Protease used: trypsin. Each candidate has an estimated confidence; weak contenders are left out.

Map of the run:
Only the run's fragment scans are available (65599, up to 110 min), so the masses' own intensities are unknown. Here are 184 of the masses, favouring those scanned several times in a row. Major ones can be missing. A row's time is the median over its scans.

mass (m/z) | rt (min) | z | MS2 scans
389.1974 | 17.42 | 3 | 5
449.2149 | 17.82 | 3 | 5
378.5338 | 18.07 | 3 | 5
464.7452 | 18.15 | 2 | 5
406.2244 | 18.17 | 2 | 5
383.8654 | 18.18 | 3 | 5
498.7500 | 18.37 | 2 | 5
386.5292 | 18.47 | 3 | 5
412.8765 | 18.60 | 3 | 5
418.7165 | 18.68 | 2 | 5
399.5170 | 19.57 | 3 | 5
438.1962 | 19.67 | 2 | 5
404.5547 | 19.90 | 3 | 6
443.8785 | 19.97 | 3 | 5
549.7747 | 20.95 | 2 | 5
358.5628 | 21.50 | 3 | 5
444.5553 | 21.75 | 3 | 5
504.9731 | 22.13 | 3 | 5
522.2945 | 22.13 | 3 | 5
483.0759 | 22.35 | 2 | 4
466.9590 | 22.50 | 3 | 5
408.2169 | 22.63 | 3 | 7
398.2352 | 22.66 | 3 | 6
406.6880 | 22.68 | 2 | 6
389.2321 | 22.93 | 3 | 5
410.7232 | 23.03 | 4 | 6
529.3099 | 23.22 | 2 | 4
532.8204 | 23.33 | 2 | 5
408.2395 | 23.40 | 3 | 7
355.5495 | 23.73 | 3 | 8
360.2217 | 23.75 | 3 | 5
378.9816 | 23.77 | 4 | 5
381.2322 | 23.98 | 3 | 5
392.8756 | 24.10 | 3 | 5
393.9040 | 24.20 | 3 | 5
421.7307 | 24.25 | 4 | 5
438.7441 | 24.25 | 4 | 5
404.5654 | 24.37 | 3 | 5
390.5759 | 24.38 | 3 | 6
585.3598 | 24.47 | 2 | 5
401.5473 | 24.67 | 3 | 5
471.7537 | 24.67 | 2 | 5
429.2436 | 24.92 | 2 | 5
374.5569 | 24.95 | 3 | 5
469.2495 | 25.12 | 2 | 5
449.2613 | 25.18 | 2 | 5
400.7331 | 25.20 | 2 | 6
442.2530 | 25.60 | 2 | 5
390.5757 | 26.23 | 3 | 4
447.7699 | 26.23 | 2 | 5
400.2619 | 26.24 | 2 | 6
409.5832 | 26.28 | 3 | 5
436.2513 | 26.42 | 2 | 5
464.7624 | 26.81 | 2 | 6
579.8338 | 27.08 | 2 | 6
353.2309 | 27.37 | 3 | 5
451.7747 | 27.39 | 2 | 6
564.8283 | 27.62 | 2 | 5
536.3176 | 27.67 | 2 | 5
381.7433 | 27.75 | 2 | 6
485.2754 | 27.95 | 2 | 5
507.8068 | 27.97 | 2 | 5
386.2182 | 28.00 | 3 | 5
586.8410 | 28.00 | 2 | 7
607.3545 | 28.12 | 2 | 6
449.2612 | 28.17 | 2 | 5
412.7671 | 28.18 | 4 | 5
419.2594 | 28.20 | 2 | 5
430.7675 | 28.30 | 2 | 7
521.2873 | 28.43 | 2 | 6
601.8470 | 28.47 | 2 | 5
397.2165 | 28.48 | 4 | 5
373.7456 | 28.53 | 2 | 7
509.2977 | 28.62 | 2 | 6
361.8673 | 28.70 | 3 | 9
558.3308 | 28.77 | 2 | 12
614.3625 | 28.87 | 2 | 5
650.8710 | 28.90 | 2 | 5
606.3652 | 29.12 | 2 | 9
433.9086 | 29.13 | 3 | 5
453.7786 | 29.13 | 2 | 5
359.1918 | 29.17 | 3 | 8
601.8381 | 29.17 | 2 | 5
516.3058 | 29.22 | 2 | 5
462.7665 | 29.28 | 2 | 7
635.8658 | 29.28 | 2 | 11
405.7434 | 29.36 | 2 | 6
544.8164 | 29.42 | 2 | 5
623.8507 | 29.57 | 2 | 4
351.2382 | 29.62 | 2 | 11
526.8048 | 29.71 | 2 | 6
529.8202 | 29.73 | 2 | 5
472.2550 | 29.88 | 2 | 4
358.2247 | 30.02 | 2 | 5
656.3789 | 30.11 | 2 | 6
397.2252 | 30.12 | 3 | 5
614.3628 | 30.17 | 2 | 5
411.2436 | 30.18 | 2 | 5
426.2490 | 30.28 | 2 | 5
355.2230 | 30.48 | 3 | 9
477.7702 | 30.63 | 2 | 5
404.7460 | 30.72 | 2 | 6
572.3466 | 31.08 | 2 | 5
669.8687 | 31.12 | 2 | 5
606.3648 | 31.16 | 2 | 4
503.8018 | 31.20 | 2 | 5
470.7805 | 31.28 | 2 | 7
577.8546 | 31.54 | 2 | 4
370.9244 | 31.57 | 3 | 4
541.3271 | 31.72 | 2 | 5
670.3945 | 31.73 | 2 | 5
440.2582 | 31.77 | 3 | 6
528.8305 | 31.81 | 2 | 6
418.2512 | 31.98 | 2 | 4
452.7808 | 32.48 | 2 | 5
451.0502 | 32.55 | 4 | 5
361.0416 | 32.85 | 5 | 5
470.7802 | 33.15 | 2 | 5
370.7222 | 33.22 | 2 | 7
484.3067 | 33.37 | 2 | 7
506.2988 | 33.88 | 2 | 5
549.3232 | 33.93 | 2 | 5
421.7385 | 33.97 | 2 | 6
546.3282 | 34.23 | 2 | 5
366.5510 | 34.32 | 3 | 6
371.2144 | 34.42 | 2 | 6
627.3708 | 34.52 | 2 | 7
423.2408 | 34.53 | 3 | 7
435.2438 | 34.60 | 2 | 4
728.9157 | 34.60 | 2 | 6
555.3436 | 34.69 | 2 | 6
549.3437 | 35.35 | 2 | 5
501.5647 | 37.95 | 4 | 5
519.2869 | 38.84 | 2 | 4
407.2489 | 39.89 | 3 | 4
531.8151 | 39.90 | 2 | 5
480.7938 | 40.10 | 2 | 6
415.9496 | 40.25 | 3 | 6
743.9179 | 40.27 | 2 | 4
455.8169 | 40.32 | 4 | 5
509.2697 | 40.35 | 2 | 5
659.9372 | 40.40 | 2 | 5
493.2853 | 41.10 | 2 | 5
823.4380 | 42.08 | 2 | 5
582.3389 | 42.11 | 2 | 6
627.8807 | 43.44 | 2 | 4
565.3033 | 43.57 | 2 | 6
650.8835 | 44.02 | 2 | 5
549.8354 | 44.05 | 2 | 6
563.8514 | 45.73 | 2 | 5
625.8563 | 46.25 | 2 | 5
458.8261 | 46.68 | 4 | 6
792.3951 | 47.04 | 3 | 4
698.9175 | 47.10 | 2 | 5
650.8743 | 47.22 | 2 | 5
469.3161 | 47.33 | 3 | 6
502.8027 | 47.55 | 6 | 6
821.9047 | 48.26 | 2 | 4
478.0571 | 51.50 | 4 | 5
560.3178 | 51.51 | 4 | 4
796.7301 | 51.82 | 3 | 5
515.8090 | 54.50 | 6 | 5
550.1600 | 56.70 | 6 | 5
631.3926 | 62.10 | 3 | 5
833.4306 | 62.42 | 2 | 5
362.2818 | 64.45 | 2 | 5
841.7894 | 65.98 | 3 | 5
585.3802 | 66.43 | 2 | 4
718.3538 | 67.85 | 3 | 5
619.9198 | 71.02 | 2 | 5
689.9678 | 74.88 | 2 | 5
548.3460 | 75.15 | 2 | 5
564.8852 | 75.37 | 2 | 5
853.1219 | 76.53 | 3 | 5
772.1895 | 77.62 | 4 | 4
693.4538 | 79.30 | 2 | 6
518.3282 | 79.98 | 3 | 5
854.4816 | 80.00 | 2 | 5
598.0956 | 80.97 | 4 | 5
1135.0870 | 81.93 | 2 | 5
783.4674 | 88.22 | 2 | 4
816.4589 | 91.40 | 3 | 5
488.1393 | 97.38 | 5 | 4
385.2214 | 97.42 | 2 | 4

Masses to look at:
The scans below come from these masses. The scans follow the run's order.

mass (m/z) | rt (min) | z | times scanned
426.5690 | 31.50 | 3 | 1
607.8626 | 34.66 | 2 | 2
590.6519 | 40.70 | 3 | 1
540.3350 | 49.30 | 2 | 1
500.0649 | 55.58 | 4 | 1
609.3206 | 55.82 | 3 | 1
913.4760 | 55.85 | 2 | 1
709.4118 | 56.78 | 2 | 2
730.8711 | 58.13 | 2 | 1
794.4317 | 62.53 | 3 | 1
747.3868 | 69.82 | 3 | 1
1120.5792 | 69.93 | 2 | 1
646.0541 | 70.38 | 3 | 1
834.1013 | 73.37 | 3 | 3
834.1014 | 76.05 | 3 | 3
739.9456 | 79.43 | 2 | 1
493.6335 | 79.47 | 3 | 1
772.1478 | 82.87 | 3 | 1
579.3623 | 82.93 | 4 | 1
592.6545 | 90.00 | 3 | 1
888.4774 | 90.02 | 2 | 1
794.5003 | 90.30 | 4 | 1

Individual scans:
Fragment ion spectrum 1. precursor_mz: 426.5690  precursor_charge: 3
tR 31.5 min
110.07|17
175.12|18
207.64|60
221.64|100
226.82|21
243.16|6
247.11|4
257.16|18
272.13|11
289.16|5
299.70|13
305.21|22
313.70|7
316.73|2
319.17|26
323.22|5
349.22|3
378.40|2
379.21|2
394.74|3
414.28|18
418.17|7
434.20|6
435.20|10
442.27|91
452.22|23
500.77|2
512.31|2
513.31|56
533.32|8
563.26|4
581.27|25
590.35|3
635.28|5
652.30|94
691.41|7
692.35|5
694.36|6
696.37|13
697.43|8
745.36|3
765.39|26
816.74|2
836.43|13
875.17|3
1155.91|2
Assignment: (tmtpro)-HAIAEYNR
How sure: 0.99
Fragment ions:
immonium H	110.07
y1	175.12
b1²⁺	221.64
b2²⁺	257.16
y2-NH3	272.13
y2	289.16
tag ion	305.21
b3²⁺	313.70
b4²⁺	349.22
a1	414.28
y3-NH3	435.20
b1	442.27
y3	452.22
b2	513.31
y4-H2O	563.26
y4	581.27
y5-NH3	635.28
y5	652.30
b4	697.43
y6	765.39
y7	836.43

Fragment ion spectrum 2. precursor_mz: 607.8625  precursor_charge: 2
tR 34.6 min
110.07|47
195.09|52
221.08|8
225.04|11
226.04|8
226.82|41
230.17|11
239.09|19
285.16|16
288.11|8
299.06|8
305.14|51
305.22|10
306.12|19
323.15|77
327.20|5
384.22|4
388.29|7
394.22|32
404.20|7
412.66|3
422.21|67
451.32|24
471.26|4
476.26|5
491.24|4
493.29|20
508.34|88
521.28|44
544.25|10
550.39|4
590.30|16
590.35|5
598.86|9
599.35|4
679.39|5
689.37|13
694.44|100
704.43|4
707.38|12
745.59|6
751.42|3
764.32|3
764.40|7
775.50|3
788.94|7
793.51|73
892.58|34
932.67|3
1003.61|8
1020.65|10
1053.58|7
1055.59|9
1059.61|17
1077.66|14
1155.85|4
Assignment: HGQVVSVGK(tmtpro)
How sure: 0.99
Fragment ions:
immonium H	110.07
b2	195.09
int GQV	285.16
b3-H2O	305.14
tag ion	305.22
b3-NH3	306.12
b3	323.15
int QVV	327.20
int GQVV	384.22
a4	394.22
b4-H2O	404.20
b4	422.21
y1	451.32
a5	493.29
y2	508.34
b5	521.28
precursor-H2O²⁺	598.86
precursor-NH3²⁺	599.35
a7	679.39
b7-H2O	689.37
y4	694.44
b7	707.38
b8	764.40
y5-H2O	775.50
y5	793.51
y6	892.58
y7-NH3	1003.61
y7	1020.65
y8	1077.66

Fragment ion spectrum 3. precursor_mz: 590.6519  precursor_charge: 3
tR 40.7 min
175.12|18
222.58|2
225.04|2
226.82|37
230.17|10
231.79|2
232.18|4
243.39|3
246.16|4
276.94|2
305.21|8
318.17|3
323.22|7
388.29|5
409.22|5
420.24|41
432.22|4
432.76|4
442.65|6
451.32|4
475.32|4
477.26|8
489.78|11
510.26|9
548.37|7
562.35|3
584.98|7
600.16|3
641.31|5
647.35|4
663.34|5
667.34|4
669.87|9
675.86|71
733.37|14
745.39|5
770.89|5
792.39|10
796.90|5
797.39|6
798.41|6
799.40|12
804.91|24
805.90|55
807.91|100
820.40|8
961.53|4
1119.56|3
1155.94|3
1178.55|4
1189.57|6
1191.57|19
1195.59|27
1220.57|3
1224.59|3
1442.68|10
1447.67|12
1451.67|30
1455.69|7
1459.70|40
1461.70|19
Assignment: (tmtpro)-N(deam)GWENK(tmtpro)QER
How sure: 0.99
Fragment ions:
y1	175.12
tag ion	305.21
b1	420.24
y3	432.22
y4²⁺	432.76
b2	477.26
y5²⁺	489.78
precursor-NH3³⁺	584.98
y7²⁺	647.35
b3	663.34
y8-NH3²⁺	667.34
b6²⁺	669.87
y8²⁺	675.86
b4	792.39
y5-NH3	961.53

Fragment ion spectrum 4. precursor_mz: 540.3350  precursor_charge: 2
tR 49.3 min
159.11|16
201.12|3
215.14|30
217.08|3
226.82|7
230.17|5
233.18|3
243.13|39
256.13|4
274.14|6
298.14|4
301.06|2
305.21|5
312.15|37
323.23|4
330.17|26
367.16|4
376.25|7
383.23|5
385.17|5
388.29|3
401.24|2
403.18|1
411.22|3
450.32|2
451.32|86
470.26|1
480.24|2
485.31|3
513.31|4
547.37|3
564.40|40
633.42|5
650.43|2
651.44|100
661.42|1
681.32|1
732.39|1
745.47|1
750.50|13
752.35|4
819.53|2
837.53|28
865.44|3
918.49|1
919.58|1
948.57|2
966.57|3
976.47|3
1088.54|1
Assignment: (ac)-SISVSIK(tmtpro)
How sure: 0.35
Fragment ions:
int IS	201.12
a2	215.14
b2	243.13
int SVS-H2O	256.13
int SVS	274.14
tag ion	305.21
b3-H2O	312.15
b3	330.17
b4-H2O	411.22
y1	451.32
y2	564.40
y3-H2O	633.42
y3	651.44
y4	750.50
y5-H2O	819.53
y5	837.53

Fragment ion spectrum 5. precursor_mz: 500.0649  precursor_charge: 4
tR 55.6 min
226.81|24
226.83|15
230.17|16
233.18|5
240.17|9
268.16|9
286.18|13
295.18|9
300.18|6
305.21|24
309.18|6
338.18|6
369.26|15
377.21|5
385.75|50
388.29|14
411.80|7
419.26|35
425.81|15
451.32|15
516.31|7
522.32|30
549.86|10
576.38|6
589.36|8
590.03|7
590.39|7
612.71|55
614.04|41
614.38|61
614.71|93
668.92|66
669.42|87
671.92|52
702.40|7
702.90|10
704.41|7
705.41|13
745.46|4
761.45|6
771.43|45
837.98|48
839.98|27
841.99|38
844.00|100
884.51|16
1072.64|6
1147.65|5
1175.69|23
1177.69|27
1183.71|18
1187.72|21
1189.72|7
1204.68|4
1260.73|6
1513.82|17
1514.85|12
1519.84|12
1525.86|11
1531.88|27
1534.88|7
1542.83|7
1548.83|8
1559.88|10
Assignment: (tmtpro)-K(tmtpro)IFTEYRK(tmtpro)
How sure: 0.90
Fragment ions:
tag ion	305.21
b1²⁺	369.26
y3²⁺	385.75
b2²⁺	425.81
y1	451.32
b7³⁺	516.31
b4²⁺	549.86
y2-NH3	590.39
b5²⁺	614.38
y6	1147.65
y7	1260.73

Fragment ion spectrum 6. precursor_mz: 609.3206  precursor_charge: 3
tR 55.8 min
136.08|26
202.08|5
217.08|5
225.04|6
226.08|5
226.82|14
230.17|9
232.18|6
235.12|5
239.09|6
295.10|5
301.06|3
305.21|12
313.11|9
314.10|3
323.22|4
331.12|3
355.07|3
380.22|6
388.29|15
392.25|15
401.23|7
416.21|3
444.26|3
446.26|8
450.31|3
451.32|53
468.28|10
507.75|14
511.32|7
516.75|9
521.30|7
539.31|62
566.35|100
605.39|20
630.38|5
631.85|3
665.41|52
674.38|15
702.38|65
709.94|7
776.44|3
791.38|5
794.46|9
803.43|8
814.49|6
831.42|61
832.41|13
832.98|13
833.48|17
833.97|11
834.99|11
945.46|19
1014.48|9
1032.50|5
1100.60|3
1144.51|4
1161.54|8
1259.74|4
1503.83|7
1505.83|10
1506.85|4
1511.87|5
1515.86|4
Assignment: (tmtpro)-SFYENSEVDK(tmtpro)
How sure: 0.99
Fragment ions:
immonium Y	136.08
int NS	202.08
int SE	217.08
tag ion	305.21
int ENS-H2O	313.11
int ENS	331.12
b1	392.25
y1	451.32
a2	511.32
b2-H2O	521.30
b2	539.31
y2	566.35
y3	665.41
a3	674.38
b3	702.38
y4-H2O	776.44
y4	794.46
a4	803.43
b4	831.42
b5	945.46
b6-H2O	1014.48
b6	1032.50
b7-NH3	1144.51
b7	1161.54

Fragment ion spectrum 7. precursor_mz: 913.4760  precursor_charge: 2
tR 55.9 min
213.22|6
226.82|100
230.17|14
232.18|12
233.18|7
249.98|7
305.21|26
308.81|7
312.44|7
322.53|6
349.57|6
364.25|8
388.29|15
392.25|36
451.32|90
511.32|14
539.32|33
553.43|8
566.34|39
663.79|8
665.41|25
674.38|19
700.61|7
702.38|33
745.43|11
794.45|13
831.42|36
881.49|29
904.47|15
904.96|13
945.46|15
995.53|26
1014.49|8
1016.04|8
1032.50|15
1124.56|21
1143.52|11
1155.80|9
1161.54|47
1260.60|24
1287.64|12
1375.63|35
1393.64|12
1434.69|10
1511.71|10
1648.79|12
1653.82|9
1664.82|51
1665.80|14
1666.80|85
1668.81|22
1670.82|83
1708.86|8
The same neutral mass as scan 6, in a different charge state and at about the same time. The peaks in common include scan 6's b4, b5, b6, b7, y1, y2, y3 and y4.
Assignment: (tmtpro)-SFYENSEVDK(tmtpro)
How sure: 0.99
Fragment ions:
tag ion	305.21
a1	364.25
b1	392.25
y1	451.32
a2	511.32
b2	539.32
y2	566.34
y3	665.41
a3	674.38
b3	702.38
y4	794.45
b4	831.42
y5	881.49
precursor-H2O²⁺	904.47
precursor-NH3²⁺	904.96
b5	945.46
y6	995.53
b6-H2O	1014.49
b6	1032.50
y7	1124.56
b7-H2O	1143.52
b7	1161.54
b8	1260.60
y8	1287.64
b9	1375.63
y9	1434.69

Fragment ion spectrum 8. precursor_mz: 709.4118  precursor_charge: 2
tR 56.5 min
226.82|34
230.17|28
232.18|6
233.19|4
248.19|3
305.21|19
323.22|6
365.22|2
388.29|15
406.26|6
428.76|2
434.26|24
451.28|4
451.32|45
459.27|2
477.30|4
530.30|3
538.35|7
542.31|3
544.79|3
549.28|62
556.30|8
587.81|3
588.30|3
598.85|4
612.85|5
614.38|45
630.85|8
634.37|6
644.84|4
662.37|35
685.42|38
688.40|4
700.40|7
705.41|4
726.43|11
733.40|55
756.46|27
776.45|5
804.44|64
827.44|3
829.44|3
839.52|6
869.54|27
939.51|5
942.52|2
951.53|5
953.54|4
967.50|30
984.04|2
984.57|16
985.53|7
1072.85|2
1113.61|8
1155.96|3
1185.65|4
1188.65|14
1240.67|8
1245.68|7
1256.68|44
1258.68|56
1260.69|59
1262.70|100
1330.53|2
Assignment: (tmtpro)-EDLAAYK(tmtpro)
How sure: 0.95
Fragment ions:
tag ion	305.21
a1	406.26
b1	434.26
y1	451.32
b2	549.28
y2	614.38
a3	634.37
b3	662.37
y3	685.42
precursor-H2O²⁺	700.40
a4	705.41
b4	733.40
y4	756.46
a5	776.45
b5	804.44
y5	869.54
a6	939.51
b6	967.50
y6	984.57

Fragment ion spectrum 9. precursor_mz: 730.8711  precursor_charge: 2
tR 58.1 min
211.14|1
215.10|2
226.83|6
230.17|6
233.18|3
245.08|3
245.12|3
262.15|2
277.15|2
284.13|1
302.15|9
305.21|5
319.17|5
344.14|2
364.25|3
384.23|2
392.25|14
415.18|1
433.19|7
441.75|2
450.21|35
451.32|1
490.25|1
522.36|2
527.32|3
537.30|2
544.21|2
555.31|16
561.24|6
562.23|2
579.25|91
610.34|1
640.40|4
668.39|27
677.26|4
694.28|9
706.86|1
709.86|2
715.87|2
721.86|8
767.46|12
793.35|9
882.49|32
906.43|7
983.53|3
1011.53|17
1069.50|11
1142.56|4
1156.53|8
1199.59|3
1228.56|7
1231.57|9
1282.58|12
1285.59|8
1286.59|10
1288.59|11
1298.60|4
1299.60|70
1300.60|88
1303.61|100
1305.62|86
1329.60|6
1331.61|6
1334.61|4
Assignment: (tmtpro)-SYIVDEMGSR
How sure: 0.99
Fragment ions:
int VD	215.10
int DE	245.08
y2-NH3	245.12
y2	262.15
int YI	277.15
y3-NH3	302.15
tag ion	305.21
y3	319.17
int VDE	344.14
a1	364.25
b1	392.25
y4-NH3	433.19
y4	450.21
a2	527.32
b2-H2O	537.30
b2	555.31
y5-H2O	561.24
y5-NH3	562.23
y5	579.25
a3	640.40
b3	668.39
y6-NH3	677.26
y6	694.28
precursor-H2O²⁺	721.86
b4	767.46
y7	793.35
b5	882.49
y8	906.43
a6	983.53
b6	1011.53
y9	1069.50
b7	1142.56
b8	1199.59

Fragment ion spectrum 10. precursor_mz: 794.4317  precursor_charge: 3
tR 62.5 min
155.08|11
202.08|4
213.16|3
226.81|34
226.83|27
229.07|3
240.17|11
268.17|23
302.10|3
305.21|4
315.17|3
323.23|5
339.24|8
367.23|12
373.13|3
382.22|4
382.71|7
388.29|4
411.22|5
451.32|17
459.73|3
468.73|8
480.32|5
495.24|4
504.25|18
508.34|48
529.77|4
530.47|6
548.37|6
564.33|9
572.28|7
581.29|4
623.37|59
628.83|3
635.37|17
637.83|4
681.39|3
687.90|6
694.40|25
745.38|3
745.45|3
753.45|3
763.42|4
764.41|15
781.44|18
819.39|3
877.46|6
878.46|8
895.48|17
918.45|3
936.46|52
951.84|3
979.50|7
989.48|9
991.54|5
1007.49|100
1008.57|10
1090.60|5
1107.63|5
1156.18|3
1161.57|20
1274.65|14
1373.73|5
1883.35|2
Assignment: (tmtpro)-TGTAEGDAPGLVLNSAN(deam)GK(tmtpro)
How sure: 0.99
Fragment ions:
int PG	155.08
int NS	202.08
int LV	213.16
int PGL	268.17
int EGD	302.10
tag ion	305.21
int LNS	315.17
int PGLV	367.23
int AEGD	373.13
y5-H2O²⁺	382.22
y5-NH3²⁺	382.71
y1	451.32
int PGLVL	480.32
y2	508.34
b3	564.33
y3	623.37
b4	635.37
y11²⁺	687.90
y4	694.40
y5-H2O	763.42
b5	764.41
y5	781.44
y6-H2O	877.46
y6-NH3	878.46
y6	895.48
b7-H2O	918.45
b7	936.46
y18-H2O²⁺	979.50
b8-H2O	989.48
y7-NH3	991.54
b8	1007.49
y7	1008.57
y8-NH3	1090.60
y8	1107.63
b10	1161.57
b11	1274.65
b12	1373.73

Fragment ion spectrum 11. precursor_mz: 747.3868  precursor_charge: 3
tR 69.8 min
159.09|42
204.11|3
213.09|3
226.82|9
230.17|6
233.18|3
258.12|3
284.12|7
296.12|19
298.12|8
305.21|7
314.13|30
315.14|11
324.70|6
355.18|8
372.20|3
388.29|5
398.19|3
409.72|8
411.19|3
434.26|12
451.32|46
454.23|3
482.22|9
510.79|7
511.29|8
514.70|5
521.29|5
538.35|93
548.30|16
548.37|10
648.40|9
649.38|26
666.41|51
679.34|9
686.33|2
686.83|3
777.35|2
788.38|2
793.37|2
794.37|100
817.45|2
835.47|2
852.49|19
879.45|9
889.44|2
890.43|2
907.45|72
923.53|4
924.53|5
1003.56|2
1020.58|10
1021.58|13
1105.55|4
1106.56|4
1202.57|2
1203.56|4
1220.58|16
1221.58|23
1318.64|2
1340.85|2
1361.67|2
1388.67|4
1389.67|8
Assignment: (tmtpro)-ENMDLPTDPAWQSK(tmtpro)
How sure: 0.99
Fragment ions:
immonium W	159.09
int DP	213.09
int AW	258.12
int DPA	284.12
int PTD-H2O	296.12
tag ion	305.21
int PTD	314.13
y3-H2O²⁺	324.70
int PAW	355.18
int PTDP	411.19
b1	434.26
y1	451.32
int PTDPA	482.22
y6²⁺	510.79
y6²⁺ 13C	511.29
y2	538.35
b2	548.30
y3-H2O	648.40
y3-NH3	649.38
y3	666.41
b3	679.34
b4-NH3	777.35
b4	794.37
y4-NH3	835.47
y4	852.49
a5	879.45
b5-H2O	889.44
b5	907.45
y5	923.53
y5 13C	924.53
y6-NH3	1003.56
y6	1020.58
b7	1105.55
b7 13C	1106.56
b8-H2O	1202.57
b8-NH3	1203.56
b8	1220.58
b8 13C	1221.58
b10	1388.67

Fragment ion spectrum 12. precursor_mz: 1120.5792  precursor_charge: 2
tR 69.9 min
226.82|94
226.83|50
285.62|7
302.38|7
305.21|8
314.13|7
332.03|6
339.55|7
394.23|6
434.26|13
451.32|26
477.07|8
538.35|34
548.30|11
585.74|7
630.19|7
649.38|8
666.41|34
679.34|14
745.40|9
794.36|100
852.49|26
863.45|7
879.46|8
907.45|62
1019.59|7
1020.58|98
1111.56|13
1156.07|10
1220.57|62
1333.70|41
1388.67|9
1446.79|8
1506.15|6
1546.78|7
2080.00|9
Same neutral mass as scan 11, at another charge and at about the same time. Recurring here: scan 11's b5, b8, b10, y1, y2, y3, y4 and y6.
Assignment: (tmtpro)-ENMDLPTDPAWQSK(tmtpro)
How sure: 0.99
Fragment ions:
tag ion	305.21
int PTD	314.13
b1	434.26
y1	451.32
y2	538.35
b2	548.30
y3-NH3	649.38
y3	666.41
b3	679.34
b4	794.36
y4	852.49
a5	879.46
b5	907.45
y6	1020.58
b8	1220.57
y9	1333.70
b10	1388.67
y10	1446.79

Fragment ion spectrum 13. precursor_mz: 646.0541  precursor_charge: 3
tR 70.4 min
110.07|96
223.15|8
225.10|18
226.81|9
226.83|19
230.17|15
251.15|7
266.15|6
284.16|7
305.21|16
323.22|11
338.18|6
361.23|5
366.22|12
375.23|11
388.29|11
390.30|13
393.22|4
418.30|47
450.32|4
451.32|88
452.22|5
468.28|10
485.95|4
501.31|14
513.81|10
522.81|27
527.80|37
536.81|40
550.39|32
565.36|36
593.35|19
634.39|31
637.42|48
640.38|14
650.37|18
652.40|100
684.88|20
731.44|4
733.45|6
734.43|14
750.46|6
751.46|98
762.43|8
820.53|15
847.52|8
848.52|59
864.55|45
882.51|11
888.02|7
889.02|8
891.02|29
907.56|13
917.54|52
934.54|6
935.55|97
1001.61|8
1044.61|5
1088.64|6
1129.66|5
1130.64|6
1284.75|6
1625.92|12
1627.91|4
Assignment: (tmtpro)-IFSPVSHLNSVK(tmtpro)
How sure: 0.99
Fragment ions:
immonium H	110.07
int HL-CO	223.15
int SH	225.10
int HL	251.15
int SPV-H2O	266.15
int SPV	284.16
tag ion	305.21
int SHL	338.18
a1	390.30
b1	418.30
y1	451.32
int SHLN	452.22
y6²⁺	501.31
b7-H2O²⁺	527.80
b7²⁺	536.81
y2	550.39
b2	565.36
b8²⁺	593.35
b3-H2O	634.39
y3	637.42
precursor-NH3³⁺	640.38
b9²⁺	650.37
b3	652.40
b10-H2O²⁺	684.88
b4-H2O	731.44
y4-H2O	733.45
y4-NH3	734.43
y4	751.46
a5	820.53
y5-NH3	847.52
b5	848.52
y5	864.55
a6	907.56
b6-H2O	917.54
b6	935.55
y6	1001.61
y7	1088.64
y9	1284.75

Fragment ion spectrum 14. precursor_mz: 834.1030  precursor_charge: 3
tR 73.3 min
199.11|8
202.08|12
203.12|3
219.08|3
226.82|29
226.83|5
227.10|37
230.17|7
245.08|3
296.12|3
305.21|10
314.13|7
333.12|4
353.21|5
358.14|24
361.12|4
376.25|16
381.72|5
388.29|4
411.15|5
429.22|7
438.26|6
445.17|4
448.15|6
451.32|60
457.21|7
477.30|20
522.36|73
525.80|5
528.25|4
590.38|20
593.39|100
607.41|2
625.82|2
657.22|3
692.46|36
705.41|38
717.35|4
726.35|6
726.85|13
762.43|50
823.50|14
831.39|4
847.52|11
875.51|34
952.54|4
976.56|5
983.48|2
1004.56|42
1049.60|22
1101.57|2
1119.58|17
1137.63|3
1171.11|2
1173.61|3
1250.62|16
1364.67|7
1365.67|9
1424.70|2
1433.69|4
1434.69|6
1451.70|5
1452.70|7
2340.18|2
Assignment: (tmtpro)-ATIDGLEN(deam)MNSPEMVAAK(tmtpro)
How sure: 0.99
Fragment ions:
int PE-CO	199.11
int NS	202.08
int PE	227.10
int EN(deam)	245.08
int SPE-H2O	296.12
tag ion	305.21
int SPE	314.13
int MNS	333.12
int PEM	358.14
int N(deam)MN	361.12
b1	376.25
int SPEM	445.17
int N(deam)MNS	448.15
y1	451.32
int PEMV	457.21
b2	477.30
y2	522.36
int PEMVA	528.25
b3	590.38
y3	593.39
y4	692.46
b4	705.41
b5	762.43
y5	823.50
a6	847.52
b6	875.51
y6	952.54
a7	976.56
b7	1004.56
y7	1049.60
b8-H2O	1101.57
b8	1119.58
b9	1250.62
b10	1364.67
b10 13C	1365.67
b11-H2O	1433.69
b11-H2O 13C	1434.69
b11	1451.70
b11 13C	1452.70

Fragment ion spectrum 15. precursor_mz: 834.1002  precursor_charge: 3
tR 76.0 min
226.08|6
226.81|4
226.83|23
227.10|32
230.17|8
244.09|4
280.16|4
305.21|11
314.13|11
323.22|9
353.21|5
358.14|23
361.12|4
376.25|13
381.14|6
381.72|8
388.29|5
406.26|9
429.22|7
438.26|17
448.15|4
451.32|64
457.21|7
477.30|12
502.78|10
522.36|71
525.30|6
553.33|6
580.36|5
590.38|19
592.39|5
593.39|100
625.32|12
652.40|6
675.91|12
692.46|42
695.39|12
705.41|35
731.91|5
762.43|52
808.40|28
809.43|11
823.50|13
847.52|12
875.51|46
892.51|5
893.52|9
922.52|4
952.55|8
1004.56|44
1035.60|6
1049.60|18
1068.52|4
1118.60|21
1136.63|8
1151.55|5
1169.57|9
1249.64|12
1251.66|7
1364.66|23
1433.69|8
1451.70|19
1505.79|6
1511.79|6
Same precursor as scan 14, but 3 min later. A modification may sit on another residue here, which would move the fragments between the two sites. The peaks in common include scan 14's b11, y1, y2, y3, y4, y5, y6 and y7.
Assignment: (tmtpro)-ATIDGLENMN(deam)SPEMVAAK(tmtpro)
How sure: 0.99
Fragment ions:
int EN-H2O	226.08
int PE	227.10
int EN	244.09
tag ion	305.21
int SPE	314.13
int PEM	358.14
int NMN(deam)	361.12
b1	376.25
int NMN(deam)S	448.15
y1	451.32
int PEMV	457.21
b2	477.30
y2	522.36
y7²⁺	525.30
b3	590.38
y3	593.39
y4	692.46
b4	705.41
b5	762.43
y5	823.50
a6	847.52
b6	875.51
y6	952.55
b7	1004.56
y7	1049.60
b8	1118.60
y8	1136.63
b9	1249.64
y9	1251.66
b10	1364.66
b11-H2O	1433.69
b11	1451.70

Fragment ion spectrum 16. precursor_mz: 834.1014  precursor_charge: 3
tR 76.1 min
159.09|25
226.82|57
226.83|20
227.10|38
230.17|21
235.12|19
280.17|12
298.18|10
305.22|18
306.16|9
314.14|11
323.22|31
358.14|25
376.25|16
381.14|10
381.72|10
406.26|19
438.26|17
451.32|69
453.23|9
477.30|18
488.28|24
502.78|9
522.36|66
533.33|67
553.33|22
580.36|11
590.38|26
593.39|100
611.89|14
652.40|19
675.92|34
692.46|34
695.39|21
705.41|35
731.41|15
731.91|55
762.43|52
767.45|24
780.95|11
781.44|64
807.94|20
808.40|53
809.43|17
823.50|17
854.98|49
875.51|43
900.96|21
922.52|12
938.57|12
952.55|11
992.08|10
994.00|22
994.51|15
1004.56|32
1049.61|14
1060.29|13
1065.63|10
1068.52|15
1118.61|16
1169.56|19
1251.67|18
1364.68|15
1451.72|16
Same precursor as scan 15 and at about the same time. Recurring here: that scan's y1, y2, y3, y4, y5, y6, y7 and y9.
Assignment: (tmtpro)-ATIDGLENMN(deam)SPEMVAAK(tmtpro)
How sure: 0.98
Fragment ions:
tag ion	305.22
int SPE	314.14
int PEM	358.14
b1	376.25
y1	451.32
b2	477.30
y2	522.36
b3	590.38
y3	593.39
y4	692.46
b4	705.41
b5	762.43
y5	823.50
b6	875.51
y6	952.55
b7	1004.56
y7	1049.61
b8	1118.61
y9	1251.67
b10	1364.68
b11	1451.72

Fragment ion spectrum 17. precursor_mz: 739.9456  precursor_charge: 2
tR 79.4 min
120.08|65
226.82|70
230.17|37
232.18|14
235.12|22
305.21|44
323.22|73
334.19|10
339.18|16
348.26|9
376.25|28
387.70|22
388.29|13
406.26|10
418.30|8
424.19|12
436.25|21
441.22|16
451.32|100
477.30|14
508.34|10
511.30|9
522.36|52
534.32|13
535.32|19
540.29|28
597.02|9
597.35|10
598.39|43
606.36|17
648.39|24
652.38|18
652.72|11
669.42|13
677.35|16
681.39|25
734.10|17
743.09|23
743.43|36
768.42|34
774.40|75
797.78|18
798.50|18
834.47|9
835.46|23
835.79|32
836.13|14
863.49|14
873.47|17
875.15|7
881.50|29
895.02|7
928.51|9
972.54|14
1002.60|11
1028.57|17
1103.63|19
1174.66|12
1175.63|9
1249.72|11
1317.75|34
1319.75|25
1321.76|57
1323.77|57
Assignment: (tmtpro)-ATGFSIFK(tmtpro)
How sure: 0.99
Fragment ions:
immonium F	120.08
tag ion	305.21
a1	348.26
b1	376.25
y1	451.32
b2	477.30
b3	534.32
y2	598.39
b4	681.39
b5	768.42
y4	798.50
b6-H2O	863.49
b6	881.50
y6	1002.60
b7	1028.57
y7	1103.63

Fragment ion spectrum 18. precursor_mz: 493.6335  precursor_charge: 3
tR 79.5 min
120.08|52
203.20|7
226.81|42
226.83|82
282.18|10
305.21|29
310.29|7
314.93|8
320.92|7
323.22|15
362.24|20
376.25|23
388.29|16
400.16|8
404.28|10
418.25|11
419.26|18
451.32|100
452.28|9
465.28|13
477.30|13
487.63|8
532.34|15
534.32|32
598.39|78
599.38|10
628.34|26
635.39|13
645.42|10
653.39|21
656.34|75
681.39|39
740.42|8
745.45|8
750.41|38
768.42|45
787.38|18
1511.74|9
Same neutral mass as scan 17, in a different charge state and at about the same time. Shared peaks include scan 17's b1, b2, b3, b4, b5, y1 and y2.
Assignment: (tmtpro)-ATGFSIFK(tmtpro)
How sure: 0.99
Fragment ions:
immonium F	120.08
tag ion	305.21
b1	376.25
y1	451.32
b2	477.30
precursor-H2O³⁺	487.63
b3	534.32
y2	598.39
a4	653.39
b4	681.39
a5	740.42
b5-H2O	750.41
b5	768.42

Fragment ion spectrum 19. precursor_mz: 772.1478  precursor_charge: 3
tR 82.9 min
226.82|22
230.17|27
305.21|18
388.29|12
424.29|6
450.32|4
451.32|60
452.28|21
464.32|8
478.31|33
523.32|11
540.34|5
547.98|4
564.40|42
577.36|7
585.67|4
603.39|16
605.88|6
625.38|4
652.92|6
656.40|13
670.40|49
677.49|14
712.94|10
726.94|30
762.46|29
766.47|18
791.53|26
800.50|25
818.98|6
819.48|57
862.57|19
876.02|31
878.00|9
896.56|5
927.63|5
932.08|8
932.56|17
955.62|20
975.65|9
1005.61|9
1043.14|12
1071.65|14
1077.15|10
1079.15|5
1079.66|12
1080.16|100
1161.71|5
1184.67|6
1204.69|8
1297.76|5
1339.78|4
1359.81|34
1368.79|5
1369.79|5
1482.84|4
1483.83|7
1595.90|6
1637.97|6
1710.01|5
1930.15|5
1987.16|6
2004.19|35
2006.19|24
Assignment: (tmtpro)-FAK(tmtpro)PTGELANLLK(tmtpro)
How sure: 0.99
Fragment ions:
tag ion	305.21
a1	424.29
y1	451.32
b1	452.28
b3²⁺	478.31
b2	523.32
y2	564.40
b5²⁺	577.36
b6²⁺	605.88
b7²⁺	670.40
y3	677.49
b8²⁺	726.94
b9²⁺	762.46
precursor-NH3³⁺	766.47
y4	791.53
b10²⁺	819.48
y5	862.57
b11²⁺	876.02
y11²⁺	896.56
a3	927.63
y12²⁺	932.08
b12²⁺	932.56
b3	955.62
y6	975.65
y8	1161.71
b7	1339.78
y10	1359.81

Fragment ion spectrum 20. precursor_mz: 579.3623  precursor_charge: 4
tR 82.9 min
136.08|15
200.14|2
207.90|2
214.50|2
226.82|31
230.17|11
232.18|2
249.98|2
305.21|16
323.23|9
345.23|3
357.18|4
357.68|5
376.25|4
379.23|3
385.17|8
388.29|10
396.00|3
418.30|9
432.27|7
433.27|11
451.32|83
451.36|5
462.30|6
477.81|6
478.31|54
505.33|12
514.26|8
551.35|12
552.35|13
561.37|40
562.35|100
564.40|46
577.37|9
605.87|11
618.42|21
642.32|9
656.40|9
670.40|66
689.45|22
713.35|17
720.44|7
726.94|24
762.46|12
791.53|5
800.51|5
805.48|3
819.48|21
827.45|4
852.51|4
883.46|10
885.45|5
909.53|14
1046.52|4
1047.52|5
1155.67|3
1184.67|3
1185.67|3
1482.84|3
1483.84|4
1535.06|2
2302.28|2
Same neutral mass as scan 19, at another charge and at about the same time. Recurring here: that scan's b6²⁺, b7²⁺, b8²⁺, b9²⁺, b10²⁺, y1, y2 and y4.
Assignment: (tmtpro)-FAK(tmtpro)PTGELANLLK(tmtpro)
How sure: 0.98
Fragment ions:
tag ion	305.21
int PTGE	385.17
y1	451.32
b3²⁺	478.31
y2	564.40
b5²⁺	577.37
b6²⁺	605.87
b7²⁺	670.40
b8²⁺	726.94
b9²⁺	762.46
y4	791.53
b10²⁺	819.48
Likely interfering peptide: (tmtpro)-LSIAYGIAQAMHR [z=3] - b2 505.33, y4 514.26, b3 618.42, y5 642.32, b4 689.45, y6 713.35, b5 852.51, y8 883.46, b6 909.53, y9 1046.52

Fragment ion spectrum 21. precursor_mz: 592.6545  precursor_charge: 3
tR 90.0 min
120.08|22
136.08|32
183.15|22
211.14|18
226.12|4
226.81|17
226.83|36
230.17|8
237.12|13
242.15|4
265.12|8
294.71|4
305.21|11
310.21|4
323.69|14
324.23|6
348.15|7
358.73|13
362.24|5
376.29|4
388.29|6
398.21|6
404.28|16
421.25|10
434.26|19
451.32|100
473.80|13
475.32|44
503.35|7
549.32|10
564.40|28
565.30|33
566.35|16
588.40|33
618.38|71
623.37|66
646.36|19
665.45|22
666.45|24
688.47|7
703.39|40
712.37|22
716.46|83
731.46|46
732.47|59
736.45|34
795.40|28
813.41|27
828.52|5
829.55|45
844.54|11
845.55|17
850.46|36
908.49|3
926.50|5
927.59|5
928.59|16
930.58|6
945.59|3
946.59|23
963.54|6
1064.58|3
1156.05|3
Assignment: (tmtpro)-EMFTLFGPQFVR
How sure: 0.99
Fragment ions:
immonium F	120.08
tag ion	305.21
y5²⁺	323.69
y3	421.25
b1	434.26
y4	549.32
b2	565.30
y5	646.36
y6	703.39
b3	712.37
b4-H2O	795.40
b4	813.41
y7	850.46
b5-H2O	908.49
b5	926.50
y8	963.54
y9	1064.58
Likely interfering peptide: (tmtpro)-VVDLLTYTIK(tmtpro) [z=3] - y1 451.32, b2 503.35, y2 564.40, b3 618.38, y3 665.45, b4 731.46, y4 828.52, b5 844.54, b6 945.59

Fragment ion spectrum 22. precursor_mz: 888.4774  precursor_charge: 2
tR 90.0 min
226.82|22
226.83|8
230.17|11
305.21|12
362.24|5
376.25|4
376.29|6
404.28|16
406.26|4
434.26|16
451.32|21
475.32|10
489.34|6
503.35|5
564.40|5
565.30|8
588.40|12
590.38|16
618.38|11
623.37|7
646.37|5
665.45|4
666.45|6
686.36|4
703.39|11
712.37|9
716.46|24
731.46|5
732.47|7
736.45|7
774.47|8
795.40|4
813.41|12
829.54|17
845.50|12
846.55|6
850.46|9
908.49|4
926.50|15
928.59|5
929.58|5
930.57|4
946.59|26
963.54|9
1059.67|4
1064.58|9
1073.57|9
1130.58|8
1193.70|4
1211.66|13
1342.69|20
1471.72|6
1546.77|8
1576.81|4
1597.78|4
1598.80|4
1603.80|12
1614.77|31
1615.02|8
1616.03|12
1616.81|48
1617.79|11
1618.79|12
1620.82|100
The same neutral mass as scan 21, at another charge and at about the same time. The peaks in common include that scan's b3, b4, b5, y5, y6, y7, y8 and y9.
Assignment: (tmtpro)-EMFTLFGPQFVR
How sure: 0.99
Fragment ions:
tag ion	305.21
a1	406.26
b1	434.26
b2	565.30
y5	646.37
y6-NH3	686.36
y6	703.39
b3	712.37
b4-H2O	795.40
b4	813.41
y7	850.46
b5-H2O	908.49
b5	926.50
y8	963.54
y9	1064.58
b6	1073.57
b7	1130.58
y10	1211.66
y11	1342.69

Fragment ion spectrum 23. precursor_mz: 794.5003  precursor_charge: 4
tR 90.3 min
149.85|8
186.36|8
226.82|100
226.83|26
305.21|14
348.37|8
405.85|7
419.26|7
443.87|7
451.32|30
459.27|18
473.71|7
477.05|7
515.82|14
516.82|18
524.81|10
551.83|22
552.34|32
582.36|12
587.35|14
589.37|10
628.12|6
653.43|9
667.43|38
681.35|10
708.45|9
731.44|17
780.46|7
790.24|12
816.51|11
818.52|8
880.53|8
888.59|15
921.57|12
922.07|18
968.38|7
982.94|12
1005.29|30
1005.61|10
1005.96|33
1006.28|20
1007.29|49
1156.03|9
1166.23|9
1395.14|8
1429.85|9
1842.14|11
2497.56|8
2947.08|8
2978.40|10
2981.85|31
Assignment: (tmtpro)-NVAAALGK(tmtpro)PLSELTVTILAK(tmtpro)PR
How sure: 0.90
Fragment ions:
tag ion	305.21
b1	419.26
y13³⁺	582.36
b3	589.37
b8²⁺	667.43
b5	731.44
precursor-NH3⁴⁺	790.24
y12²⁺	816.51
b12²⁺	880.53
y5	888.59
y14²⁺	921.57
y14²⁺ 13C	922.07
y16²⁺	1166.23
y14	1842.14
y18-H2O	2497.56

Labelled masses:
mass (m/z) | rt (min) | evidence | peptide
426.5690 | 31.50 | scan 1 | (tmtpro)-HAIAEYNR
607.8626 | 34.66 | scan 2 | HGQVVSVGK(tmtpro)
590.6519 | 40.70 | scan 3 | (tmtpro)-N(deam)GWENK(tmtpro)QER
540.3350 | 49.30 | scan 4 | (ac)-SISVSIK(tmtpro) (only a guess)
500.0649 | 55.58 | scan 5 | (tmtpro)-K(tmtpro)IFTEYRK(tmtpro)
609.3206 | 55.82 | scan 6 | (tmtpro)-SFYENSEVDK(tmtpro)
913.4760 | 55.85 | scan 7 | (tmtpro)-SFYENSEVDK(tmtpro)
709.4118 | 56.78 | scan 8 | (tmtpro)-EDLAAYK(tmtpro)
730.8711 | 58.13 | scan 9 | (tmtpro)-SYIVDEMGSR
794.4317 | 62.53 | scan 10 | (tmtpro)-TGTAEGDAPGLVLNSAN(deam)GK(tmtpro)
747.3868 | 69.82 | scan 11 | (tmtpro)-ENMDLPTDPAWQSK(tmtpro)
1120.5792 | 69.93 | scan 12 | (tmtpro)-ENMDLPTDPAWQSK(tmtpro)
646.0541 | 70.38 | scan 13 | (tmtpro)-IFSPVSHLNSVK(tmtpro)
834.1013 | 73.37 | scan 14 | (tmtpro)-ATIDGLEN(deam)MNSPEMVAAK(tmtpro)
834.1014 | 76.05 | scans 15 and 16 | (tmtpro)-ATIDGLENMN(deam)SPEMVAAK(tmtpro)
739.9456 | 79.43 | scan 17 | (tmtpro)-ATGFSIFK(tmtpro)
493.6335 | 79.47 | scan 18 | (tmtpro)-ATGFSIFK(tmtpro)
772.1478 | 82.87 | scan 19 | (tmtpro)-FAK(tmtpro)PTGELANLLK(tmtpro)
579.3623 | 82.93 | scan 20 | (tmtpro)-FAK(tmtpro)PTGELANLLK(tmtpro)
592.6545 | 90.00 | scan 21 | (tmtpro)-EMFTLFGPQFVR
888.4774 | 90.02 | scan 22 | (tmtpro)-EMFTLFGPQFVR
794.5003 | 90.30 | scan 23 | (tmtpro)-NVAAALGK(tmtpro)PLSELTVTILAK(tmtpro)PR